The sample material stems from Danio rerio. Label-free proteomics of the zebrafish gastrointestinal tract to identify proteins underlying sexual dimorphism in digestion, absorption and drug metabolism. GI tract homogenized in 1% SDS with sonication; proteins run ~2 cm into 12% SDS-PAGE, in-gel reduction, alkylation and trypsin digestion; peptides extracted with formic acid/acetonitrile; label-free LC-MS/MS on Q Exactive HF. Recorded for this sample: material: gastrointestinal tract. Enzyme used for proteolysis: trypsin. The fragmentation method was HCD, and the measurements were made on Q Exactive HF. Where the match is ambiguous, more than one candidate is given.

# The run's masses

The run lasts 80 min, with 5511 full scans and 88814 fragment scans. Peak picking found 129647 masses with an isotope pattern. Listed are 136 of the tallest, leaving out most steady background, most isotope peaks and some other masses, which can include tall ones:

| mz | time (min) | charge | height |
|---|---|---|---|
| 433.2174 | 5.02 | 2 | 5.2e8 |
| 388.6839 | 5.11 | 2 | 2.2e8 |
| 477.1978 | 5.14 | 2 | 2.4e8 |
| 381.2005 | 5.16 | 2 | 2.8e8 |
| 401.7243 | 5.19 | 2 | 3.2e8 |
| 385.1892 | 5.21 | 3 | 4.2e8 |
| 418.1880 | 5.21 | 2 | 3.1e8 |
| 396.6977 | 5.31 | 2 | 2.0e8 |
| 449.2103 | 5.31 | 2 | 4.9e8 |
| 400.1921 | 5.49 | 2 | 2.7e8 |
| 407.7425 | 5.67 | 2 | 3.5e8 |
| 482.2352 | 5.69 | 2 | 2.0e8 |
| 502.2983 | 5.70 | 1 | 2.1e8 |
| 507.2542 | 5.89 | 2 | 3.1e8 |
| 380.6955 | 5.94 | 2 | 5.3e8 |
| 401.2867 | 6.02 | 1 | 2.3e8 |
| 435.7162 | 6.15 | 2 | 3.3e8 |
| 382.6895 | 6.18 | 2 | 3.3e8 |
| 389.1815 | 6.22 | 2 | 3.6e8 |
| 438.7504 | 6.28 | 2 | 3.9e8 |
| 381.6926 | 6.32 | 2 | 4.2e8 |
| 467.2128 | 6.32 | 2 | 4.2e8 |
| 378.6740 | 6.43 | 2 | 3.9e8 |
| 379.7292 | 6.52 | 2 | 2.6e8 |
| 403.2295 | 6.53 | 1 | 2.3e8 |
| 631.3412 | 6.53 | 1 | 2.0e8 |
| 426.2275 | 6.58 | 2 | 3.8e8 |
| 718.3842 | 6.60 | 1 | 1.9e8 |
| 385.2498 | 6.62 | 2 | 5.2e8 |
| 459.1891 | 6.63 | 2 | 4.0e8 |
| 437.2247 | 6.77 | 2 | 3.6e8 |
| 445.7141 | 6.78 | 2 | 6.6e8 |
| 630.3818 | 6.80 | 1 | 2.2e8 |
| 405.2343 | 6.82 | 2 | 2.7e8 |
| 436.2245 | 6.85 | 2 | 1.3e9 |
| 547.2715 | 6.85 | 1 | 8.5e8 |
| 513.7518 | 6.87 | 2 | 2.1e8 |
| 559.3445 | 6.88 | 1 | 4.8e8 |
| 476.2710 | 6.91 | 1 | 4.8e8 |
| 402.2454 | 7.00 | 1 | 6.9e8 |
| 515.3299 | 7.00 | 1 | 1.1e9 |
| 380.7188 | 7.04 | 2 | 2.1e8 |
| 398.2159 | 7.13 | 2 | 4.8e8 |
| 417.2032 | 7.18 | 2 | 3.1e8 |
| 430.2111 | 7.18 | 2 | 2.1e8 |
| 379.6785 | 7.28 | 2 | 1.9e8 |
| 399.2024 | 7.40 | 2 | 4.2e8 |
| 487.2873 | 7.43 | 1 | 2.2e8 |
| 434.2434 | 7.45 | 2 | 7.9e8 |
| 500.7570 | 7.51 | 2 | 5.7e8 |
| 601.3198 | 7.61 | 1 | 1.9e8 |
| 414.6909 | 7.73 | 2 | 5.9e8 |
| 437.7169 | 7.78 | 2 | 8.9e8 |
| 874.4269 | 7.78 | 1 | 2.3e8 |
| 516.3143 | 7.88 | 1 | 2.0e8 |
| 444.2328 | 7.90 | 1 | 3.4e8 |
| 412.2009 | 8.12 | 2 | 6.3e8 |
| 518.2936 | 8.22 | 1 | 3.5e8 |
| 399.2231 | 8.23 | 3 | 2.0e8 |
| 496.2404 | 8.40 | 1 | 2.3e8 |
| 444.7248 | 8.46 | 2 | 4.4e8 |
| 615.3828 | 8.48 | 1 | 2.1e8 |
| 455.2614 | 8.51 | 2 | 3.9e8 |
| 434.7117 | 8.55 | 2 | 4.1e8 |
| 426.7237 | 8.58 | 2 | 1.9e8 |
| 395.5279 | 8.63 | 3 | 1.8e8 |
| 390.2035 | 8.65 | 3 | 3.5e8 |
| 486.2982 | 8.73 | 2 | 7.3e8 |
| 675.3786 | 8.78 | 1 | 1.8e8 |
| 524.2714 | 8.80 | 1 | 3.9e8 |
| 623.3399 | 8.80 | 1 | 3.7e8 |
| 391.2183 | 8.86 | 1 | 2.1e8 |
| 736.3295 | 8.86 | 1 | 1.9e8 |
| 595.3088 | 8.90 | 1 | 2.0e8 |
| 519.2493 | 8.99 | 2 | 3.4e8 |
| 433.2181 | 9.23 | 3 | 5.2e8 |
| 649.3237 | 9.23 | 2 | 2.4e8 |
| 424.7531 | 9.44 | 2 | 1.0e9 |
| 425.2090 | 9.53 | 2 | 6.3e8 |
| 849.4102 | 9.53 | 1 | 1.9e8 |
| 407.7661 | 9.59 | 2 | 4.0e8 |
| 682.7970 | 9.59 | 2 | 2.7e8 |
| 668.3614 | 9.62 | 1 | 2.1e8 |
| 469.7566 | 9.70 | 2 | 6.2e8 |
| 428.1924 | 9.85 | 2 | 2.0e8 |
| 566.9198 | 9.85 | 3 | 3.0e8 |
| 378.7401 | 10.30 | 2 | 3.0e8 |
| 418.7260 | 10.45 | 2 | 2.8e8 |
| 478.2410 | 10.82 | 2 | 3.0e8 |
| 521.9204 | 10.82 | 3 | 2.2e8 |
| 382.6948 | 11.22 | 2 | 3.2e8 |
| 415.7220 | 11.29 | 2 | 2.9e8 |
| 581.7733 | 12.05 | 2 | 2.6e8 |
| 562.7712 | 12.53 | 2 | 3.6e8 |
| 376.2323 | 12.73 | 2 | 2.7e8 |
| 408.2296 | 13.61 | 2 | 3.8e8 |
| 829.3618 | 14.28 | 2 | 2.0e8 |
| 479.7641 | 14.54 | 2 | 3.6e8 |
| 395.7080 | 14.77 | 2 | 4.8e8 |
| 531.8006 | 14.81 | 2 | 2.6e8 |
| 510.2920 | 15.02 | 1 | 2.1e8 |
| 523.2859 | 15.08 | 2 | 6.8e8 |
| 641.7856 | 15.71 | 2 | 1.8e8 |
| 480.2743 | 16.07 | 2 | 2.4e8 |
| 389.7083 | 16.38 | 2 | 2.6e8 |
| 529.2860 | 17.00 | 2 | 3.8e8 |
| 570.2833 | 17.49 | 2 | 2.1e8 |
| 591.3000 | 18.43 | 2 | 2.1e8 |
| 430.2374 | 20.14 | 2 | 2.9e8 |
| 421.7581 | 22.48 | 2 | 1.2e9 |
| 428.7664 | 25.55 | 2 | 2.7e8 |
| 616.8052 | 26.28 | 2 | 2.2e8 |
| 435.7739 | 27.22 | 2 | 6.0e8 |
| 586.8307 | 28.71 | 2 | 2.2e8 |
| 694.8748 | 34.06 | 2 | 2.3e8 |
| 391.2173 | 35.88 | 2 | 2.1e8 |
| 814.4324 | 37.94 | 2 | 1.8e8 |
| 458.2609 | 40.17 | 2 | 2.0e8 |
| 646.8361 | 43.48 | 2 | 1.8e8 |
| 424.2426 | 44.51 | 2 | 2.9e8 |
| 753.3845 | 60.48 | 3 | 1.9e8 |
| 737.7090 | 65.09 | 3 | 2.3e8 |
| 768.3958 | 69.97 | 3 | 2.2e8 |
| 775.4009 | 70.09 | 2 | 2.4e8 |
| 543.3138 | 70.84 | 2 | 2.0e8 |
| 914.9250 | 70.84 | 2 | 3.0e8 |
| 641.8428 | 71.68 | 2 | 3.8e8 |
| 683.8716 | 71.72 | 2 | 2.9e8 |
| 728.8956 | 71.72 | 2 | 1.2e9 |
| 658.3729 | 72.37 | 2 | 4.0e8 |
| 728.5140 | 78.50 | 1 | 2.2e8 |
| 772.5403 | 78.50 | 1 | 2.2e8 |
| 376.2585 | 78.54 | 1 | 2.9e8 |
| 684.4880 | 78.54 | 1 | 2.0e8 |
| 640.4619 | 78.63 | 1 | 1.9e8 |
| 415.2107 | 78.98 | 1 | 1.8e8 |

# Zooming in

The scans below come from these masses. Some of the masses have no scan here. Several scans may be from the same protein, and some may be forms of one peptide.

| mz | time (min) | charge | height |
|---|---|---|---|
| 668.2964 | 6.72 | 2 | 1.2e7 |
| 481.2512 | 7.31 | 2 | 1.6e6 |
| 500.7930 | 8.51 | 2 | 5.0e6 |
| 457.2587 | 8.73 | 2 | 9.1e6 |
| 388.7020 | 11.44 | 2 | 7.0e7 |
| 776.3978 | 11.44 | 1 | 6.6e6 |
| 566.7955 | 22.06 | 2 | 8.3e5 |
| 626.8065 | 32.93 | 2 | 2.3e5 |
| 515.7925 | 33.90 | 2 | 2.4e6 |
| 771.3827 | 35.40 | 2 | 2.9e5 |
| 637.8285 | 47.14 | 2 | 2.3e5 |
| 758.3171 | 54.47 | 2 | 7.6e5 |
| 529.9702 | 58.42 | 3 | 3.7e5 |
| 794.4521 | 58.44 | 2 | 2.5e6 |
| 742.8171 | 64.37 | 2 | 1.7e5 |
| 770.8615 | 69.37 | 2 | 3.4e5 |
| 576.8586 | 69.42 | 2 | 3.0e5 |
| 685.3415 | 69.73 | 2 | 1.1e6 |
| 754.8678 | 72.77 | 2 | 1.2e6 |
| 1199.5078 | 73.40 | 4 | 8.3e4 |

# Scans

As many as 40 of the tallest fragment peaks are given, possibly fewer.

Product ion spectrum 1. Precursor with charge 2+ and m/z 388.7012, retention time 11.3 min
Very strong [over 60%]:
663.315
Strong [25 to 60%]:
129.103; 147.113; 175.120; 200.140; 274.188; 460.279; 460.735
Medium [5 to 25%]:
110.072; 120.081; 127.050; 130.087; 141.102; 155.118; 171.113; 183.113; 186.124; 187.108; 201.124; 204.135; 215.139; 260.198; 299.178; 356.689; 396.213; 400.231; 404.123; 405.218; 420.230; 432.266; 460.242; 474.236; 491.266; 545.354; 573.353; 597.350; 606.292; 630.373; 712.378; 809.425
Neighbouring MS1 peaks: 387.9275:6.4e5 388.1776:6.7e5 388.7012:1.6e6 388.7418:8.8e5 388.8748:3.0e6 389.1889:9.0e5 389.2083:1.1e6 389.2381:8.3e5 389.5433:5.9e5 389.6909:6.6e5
Peak annotations:
mz,ion
129.103,y1-H2O
130.087,y1-NH3
147.113,y1
171.113,b2
260.198,y2
404.123,GDAC[Carbamidomethyl] internal
420.230,y3
474.236,y4-NH3
491.266,y4
606.292,y5
663.315,y6
Rank 1: IGDAC[Carbamidomethyl]LK
Assignment confidence: very strong
Next best: none close

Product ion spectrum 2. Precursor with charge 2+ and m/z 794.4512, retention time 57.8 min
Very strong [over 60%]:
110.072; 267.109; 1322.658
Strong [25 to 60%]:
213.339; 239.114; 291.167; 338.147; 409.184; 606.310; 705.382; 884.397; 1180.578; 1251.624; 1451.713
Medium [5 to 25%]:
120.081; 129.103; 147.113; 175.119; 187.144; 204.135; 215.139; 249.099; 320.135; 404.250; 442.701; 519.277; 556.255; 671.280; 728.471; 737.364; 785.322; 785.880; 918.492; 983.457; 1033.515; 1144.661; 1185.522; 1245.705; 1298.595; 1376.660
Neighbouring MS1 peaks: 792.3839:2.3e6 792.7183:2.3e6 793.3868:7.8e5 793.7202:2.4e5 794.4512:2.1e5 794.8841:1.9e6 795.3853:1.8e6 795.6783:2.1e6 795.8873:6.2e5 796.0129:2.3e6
Peak annotations:
mz,ion
129.103,y1-H2O
147.113,y1
187.144,a2
215.139,b2
728.471,y6
1144.661,y10
1245.705,y11
Rank 1: TLQTTDSIVLQIQK
Assignment confidence: strong
Next best: none close
Probable second peptide in the scan: HEAAFDNVVSDLSGK (2+, m/z 794.88): y2 204.135, b2 267.109, y3 291.167, b3 338.147, y4 404.250, b4 409.184, y5 519.277, b5 556.255, y6 606.310, b6 671.280, y7 705.382, b7 785.322, b8 884.397, y9 918.492, b9 983.457, y10 1033.515, y11 1180.578, b11 1185.522, y12 1251.624, b12 1298.595, y13 1322.658

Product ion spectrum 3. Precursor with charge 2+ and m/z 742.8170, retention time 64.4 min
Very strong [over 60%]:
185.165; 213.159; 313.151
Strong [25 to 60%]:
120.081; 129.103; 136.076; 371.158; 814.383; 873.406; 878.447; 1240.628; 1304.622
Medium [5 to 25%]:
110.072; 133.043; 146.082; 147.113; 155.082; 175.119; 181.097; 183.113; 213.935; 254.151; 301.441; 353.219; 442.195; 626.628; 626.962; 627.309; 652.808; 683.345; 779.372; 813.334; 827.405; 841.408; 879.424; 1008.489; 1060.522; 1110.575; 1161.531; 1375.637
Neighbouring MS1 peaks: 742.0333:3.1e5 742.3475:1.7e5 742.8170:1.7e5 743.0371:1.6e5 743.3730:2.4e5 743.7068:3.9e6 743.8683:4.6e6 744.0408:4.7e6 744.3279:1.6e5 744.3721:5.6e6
Peak annotations:
mz,ion
120.081,imm(F)
133.043,imm(C(cam))
136.076,imm(Y)
175.119,y1
827.405,y7
1161.531,y10
Rank 1: YC[Carbamidomethyl]GNYEAFFSAR
Assignment confidence: strong
Next best: none close

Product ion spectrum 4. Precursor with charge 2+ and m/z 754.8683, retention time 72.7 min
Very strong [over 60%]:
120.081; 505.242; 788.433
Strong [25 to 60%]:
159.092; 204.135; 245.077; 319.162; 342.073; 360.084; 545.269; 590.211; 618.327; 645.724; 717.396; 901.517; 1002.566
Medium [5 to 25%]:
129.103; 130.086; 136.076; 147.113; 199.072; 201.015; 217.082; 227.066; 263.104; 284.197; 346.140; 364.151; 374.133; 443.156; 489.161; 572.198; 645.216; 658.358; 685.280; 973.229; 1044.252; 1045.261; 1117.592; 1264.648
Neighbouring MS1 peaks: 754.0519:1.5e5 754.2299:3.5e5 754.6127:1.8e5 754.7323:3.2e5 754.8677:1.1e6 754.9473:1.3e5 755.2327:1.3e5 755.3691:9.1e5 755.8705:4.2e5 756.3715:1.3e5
Peak annotations:
mz,ion
120.081,imm(F)
129.103,y1-H2O
130.086,y1-NH3
147.113,y1
159.092,imm(W)
204.135,y2
217.082,a2
227.066,b2-H2O
245.077,b2
263.104,DF internal
284.197,IAV internal
319.162,y3
364.151,a3
374.133,b3-H2O
489.161,b4-H2O
505.242,y4
590.211,b5-H2O
618.327,y5
717.396,y6
788.433,y7
901.517,y8
1002.566,y9
1117.592,y10
Rank 1: EDFDTIAVIWDGK
Assignment confidence: very strong
Next best: none close

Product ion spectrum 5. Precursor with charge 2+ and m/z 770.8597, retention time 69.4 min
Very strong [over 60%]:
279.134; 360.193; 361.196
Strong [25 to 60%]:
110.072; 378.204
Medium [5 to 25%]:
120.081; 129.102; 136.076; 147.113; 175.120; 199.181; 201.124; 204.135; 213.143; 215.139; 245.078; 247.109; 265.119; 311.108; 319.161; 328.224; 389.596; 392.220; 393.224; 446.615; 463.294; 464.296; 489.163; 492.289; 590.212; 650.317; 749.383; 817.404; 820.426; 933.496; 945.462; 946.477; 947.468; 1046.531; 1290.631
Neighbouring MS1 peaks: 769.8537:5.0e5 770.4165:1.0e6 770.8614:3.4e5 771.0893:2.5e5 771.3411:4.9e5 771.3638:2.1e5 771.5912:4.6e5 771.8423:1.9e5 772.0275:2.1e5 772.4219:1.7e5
Against scan 4, the neutral mass is about 31.98 Da heavier. Recurring here: scan 4's b2, y1, y2 and y3. Shifted by that mass: scan 4's y5 to 650.317, y6 to 749.383, y7 to 820.426, y8 to 933.496.
Peak annotations:
mz,ion
120.081,imm(F)
129.102,y1-H2O
147.113,y1
204.135,y2
245.078,b2
319.161,y3
489.163,b4-H2O
590.212,b5-H2O
650.317,y5
749.383,y6
820.426,y7
933.496,y8
Rank 1: EDFDTIAVIW[Dioxidation]DGK
Assignment confidence: strong
Next best: none close

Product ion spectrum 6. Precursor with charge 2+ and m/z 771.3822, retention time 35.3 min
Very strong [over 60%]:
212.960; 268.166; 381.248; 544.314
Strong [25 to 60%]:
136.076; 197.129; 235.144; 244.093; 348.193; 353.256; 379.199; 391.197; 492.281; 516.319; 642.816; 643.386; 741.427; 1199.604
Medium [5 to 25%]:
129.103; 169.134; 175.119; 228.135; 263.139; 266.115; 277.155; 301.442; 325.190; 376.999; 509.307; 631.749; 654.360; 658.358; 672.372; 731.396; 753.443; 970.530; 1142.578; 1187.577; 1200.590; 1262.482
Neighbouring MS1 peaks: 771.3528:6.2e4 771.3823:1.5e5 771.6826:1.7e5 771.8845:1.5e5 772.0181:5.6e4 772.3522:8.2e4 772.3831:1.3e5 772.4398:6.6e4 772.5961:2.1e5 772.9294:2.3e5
Peak annotations:
mz,ion
175.119,y1
244.093,b2
741.427,y6
970.530,y8
1142.578,y10
1199.604,y11
Rank 1: ENVGGDTQPDQLIR
Assignment confidence: strong
Next best: none close

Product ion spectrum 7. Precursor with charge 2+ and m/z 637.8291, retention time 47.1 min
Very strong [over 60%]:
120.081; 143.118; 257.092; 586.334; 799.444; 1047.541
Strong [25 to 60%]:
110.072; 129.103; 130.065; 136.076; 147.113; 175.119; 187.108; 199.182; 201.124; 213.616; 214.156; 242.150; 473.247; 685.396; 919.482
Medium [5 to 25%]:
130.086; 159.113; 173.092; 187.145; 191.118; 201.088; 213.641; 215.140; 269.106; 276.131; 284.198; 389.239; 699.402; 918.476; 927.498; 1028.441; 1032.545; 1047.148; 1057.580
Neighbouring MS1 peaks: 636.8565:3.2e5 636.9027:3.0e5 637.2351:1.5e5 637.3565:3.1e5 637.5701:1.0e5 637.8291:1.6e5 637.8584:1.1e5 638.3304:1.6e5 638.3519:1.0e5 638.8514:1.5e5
Peak annotations:
mz,ion
120.081,imm(F)
173.092,a2
175.119,y1
201.088,b2
473.247,y5
586.334,y6
685.396,y7
799.444,y8
927.498,y9
Rank 1: EAFQNVLSGGPR
Assignment confidence: very strong
Next best: none close

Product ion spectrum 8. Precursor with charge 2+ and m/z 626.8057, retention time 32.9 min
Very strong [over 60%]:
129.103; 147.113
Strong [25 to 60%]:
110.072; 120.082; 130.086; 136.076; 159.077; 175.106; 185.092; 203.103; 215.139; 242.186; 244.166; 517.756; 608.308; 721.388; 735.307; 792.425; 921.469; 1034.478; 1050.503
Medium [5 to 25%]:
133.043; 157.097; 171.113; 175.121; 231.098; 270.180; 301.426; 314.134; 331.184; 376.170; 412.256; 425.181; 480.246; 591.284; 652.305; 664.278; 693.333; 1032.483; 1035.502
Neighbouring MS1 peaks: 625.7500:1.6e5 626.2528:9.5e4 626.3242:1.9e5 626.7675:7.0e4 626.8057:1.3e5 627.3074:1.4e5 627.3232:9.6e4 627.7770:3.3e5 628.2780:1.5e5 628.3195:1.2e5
Peak annotations:
mz,ion
120.082,imm(F)
129.103,y1-H2O
130.086,y1-NH3
147.113,y1
175.106,a2
185.092,b2-H2O
203.103,b2
231.098,TE internal
314.134,b3-H2O
480.246,y3
591.284,y4-NH3
608.308,y4
721.388,y5
792.425,y6
921.469,y7
1050.503,y8
Rank 1: TTEEAIQE[Carbamidomethyl]FK
Assignment confidence: moderate
Next best: none close

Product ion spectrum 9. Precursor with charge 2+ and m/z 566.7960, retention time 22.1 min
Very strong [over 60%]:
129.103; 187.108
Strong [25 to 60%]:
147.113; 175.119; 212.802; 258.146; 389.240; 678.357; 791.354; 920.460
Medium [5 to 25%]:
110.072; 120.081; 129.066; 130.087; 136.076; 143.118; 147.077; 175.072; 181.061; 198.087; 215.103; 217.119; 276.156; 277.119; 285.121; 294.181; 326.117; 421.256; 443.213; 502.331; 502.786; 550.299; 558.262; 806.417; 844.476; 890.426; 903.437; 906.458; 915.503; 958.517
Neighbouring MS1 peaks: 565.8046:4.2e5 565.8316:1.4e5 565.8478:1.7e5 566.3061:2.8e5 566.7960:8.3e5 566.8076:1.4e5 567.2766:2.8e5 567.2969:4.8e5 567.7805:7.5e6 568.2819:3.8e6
Peak annotations:
mz,ion
129.103,y1-H2O
130.087,y1-NH3
147.077,a2
147.113,y1
175.072,b2
258.146,y2-H2O
276.156,y2
389.240,y3
502.331,y4
844.476,y7
958.517,y8
Rank 1: SSNDNILIEK
Assignment confidence: very strong
Next best: none close

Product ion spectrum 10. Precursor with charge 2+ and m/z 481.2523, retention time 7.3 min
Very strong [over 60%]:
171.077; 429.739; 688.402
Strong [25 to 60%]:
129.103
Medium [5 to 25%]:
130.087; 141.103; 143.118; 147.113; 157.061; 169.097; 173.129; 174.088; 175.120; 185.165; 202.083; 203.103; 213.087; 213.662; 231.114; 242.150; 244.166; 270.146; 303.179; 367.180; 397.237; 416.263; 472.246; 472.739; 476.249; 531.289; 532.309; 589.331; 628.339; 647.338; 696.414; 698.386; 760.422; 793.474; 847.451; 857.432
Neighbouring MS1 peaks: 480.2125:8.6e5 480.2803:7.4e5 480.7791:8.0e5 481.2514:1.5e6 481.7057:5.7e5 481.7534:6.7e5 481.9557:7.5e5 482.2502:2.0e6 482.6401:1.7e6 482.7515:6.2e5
Peak annotations:
mz,ion
129.103,y1-H2O
130.087,y1-NH3
147.113,y1
174.088,a2
202.083,b2
472.246,p-H2O^2+
472.739,p-NH3^2+
532.309,y5
647.338,y6
760.422,y7
847.451,y8
Rank 1: NSLDDAAKK
Assignment confidence: very strong
Next best: none close

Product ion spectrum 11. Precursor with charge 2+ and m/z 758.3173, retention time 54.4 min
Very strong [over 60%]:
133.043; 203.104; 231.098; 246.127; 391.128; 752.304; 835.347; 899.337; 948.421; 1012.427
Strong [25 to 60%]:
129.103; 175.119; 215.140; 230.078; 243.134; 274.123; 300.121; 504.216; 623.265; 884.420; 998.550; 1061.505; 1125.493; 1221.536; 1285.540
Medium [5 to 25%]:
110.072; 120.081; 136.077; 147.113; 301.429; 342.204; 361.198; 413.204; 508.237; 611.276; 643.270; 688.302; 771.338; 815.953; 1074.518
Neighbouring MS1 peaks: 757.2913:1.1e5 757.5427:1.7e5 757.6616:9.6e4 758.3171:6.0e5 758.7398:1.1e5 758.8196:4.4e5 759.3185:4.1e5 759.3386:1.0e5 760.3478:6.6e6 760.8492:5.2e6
Peak annotations:
mz,ion
133.043,imm(C(cam))
175.119,y1
203.104,a2
231.098,b2
246.127,C[Carbamidomethyl]L-CO internal
274.123,C[Carbamidomethyl]L internal
361.198,y2
391.128,b3
504.216,b4
508.237,y3
611.276,y9-CH4SO^2+
623.265,y4
643.270,y9^2+
688.302,y5-CH4SO
752.304,y5
835.347,y6-CH4SO
899.337,y6
948.421,y7-CH4SO
1012.427,y7
1061.505,y8-CH4SO
1125.493,y8
1221.536,y9-CH4SO
1285.540,y9
Rank 1: TEC[Carbamidomethyl]LLM[Oxidation]EDM[Oxidation]WR
Assignment confidence: very strong
Next best: none close

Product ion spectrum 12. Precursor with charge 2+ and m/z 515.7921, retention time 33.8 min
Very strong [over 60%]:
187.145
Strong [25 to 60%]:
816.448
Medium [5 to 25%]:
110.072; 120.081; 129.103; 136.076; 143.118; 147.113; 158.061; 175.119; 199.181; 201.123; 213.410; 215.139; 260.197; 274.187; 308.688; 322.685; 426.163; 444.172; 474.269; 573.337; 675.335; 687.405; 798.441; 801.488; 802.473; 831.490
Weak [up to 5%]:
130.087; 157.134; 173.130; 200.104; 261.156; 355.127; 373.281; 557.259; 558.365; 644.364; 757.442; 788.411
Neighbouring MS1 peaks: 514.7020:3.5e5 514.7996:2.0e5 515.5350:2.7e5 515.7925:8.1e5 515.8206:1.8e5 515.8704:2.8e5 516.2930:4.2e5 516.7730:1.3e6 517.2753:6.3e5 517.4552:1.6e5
Peak annotations:
mz,ion
129.103,y1-H2O
130.087,y1-NH3
147.113,y1
187.145,a2
215.139,b2
260.197,y2
373.281,y3
444.172,EENA internal
558.365,y5
687.405,y6
798.441,y7-H2O
816.448,y7
Rank 1: TLEENALLK
Assignment confidence: very strong
Next best: none close

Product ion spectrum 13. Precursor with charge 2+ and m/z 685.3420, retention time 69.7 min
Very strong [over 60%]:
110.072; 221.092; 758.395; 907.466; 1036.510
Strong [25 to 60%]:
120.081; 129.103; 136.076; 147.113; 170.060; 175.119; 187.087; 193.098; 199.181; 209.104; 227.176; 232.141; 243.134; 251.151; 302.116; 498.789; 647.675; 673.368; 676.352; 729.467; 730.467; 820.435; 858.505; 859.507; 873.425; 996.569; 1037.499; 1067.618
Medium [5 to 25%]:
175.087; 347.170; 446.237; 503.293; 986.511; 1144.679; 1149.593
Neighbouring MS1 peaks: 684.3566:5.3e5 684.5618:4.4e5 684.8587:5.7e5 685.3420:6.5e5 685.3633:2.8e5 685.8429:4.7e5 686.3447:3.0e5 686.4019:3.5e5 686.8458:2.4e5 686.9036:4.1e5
Peak annotations:
mz,ion
120.081,imm(F)
136.076,imm(Y)
175.119,y1
193.098,a2
221.092,b2
232.141,y2
347.170,y3
446.237,y4
673.368,y6
820.435,y7
907.466,y8
1036.510,y9
1149.593,y10
Rank 1: GYLESFNLVDGR
Assignment confidence: very strong
Next best: none close

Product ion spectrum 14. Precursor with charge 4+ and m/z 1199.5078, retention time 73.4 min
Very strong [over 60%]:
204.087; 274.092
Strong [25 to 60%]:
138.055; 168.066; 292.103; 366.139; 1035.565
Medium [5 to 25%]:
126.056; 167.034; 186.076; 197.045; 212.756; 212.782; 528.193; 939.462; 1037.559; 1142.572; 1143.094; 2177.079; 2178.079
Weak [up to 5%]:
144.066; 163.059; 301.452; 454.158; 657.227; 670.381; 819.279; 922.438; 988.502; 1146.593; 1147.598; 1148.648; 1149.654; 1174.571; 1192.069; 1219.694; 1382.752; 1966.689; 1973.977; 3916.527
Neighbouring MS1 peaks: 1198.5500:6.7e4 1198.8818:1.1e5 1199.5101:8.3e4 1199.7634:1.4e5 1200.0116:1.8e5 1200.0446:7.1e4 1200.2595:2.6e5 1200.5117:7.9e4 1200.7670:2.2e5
Peak annotations: no ion series assigned
Rank 1: no peptide assigned

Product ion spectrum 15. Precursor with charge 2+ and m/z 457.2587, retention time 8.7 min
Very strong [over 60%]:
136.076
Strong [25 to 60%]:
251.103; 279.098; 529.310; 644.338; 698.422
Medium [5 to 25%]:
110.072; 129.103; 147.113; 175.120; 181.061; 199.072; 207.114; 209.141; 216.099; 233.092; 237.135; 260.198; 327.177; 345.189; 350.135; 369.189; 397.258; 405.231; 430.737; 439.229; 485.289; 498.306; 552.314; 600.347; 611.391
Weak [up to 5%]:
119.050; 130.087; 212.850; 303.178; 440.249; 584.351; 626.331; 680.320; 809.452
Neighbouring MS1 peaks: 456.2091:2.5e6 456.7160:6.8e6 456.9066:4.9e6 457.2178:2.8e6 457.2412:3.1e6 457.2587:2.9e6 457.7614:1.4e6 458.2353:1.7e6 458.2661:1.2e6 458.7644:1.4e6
Peak annotations:
mz,ion
110.072,imm(H)
129.103,y1-H2O
130.087,y1-NH3
147.113,y1
199.072,b2-NH3
216.099,b2
260.198,y2
397.258,y3
405.231,y7-NH3^2+
439.229,SLTH internal
498.306,y4
611.391,y5
698.422,y6
809.452,y7-NH3
Rank 1: SQSLTHIK
Assignment confidence: very strong
Next best: none close

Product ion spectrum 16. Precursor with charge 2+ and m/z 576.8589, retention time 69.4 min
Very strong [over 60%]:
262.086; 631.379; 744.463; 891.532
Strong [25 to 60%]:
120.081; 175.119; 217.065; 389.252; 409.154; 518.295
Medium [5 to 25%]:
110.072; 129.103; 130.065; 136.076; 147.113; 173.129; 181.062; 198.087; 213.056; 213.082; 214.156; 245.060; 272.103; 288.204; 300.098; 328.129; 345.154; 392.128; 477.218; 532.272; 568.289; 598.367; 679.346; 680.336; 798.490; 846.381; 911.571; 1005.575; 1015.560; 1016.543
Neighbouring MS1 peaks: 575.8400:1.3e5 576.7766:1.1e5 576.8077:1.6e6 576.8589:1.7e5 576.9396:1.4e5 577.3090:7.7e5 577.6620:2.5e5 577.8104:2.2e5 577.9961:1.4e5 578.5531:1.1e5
Peak annotations:
mz,ion
175.119,y1
214.156,a2
598.367,y5
798.490,y7
911.571,y8
Rank 1: QILSLNLVPR
Assignment confidence: strong
Next best: none close
Probable second peptide in the scan: M[Oxidation]NFLLETLR (2+, m/z 576.81): b2 262.086, y2 288.204, y3 389.252, b3 409.154, y4 518.295, y5 631.379, y6 744.463, y7 891.532, y8 1005.575

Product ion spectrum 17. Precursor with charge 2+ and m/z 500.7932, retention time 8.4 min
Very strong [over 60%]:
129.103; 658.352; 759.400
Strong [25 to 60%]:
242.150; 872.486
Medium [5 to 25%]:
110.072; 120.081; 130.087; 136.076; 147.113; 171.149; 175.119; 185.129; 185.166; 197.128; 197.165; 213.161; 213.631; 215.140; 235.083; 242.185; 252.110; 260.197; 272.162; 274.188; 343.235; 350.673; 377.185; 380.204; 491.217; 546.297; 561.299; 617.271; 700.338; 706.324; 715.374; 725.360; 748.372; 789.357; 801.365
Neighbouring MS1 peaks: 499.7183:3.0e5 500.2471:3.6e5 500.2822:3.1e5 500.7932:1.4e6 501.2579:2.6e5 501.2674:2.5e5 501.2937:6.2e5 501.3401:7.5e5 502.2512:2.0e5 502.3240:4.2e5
Peak annotations:
mz,ion
175.119,y1
242.185,b2
343.235,b3
380.204,y7^2+
561.299,y5
658.352,y6
759.400,y7
872.486,y8
Rank 1: KITPTTPSR
Assignment confidence: very strong
Next best: none close

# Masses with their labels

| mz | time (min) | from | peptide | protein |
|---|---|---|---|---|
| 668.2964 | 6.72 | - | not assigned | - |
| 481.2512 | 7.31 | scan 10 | NSLDDAAKK | spcs2 |
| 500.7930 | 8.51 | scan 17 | KITPTTPSR | aldoaa |
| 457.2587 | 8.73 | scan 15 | SQSLTHIK | ifi44a7 |
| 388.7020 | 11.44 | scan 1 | IGDAC[Carbamidomethyl]LK | apom |
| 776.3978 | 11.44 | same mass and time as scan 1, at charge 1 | IGDAC[Carbamidomethyl]LK | apom |
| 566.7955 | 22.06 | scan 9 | SSNDNILIEK | ifi44a7 |
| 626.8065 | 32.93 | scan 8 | TTEEAIQE[Carbamidomethyl]FK (uncertain) | apom, if the peptide is right |
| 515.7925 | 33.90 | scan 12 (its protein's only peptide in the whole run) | TLEENALLK | mbl2 (rests on one peptide) |
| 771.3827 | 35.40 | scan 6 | ENVGGDTQPDQLIR | ube2c |
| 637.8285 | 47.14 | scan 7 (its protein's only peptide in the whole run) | EAFQNVLSGGPR | ints2 (rests on one peptide) |
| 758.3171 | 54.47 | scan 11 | TEC[Carbamidomethyl]LLM[Oxidation]EDM[Oxidation]WR | apom |
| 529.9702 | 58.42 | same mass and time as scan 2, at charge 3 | TLQTTDSIVLQIQK | apom |
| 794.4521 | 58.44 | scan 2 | TLQTTDSIVLQIQK | apom |
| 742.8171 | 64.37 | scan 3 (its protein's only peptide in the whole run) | YC[Carbamidomethyl]GNYEAFFSAR | sh3bgrl (rests on one peptide) |
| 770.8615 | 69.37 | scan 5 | EDFDTIAVIW[Dioxidation]DGK | apom |
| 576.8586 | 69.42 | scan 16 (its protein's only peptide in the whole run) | QILSLNLVPR | tmem170a (rests on one peptide) |
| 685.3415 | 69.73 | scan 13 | GYLESFNLVDGR | spcs2 |
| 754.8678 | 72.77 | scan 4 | EDFDTIAVIWDGK | apom |
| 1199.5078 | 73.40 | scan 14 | not assigned | - |

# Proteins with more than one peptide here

- Scans 1, 2, 4, 5 and 11: 4 peptides of Apolipoprotein M (apom, A0A8M1NXE0). These scans cover residues 62-75, 89-95, 113-125 and 167-177 of its 191 residues. Scan 8 may belong here too.
- Scans 9 and 15: 2 peptides of Interferon-induced protein 44 (ifi44a7, A0A8M3AXQ2). These scans cover residues 40-47 and 180-189 of its 293 residues.
- Scans 10 and 13: 2 peptides of Signal peptidase complex subunit 2 (spcs2, Q5BJI9). These scans cover residues 33-41 and 48-59 of its 201 residues.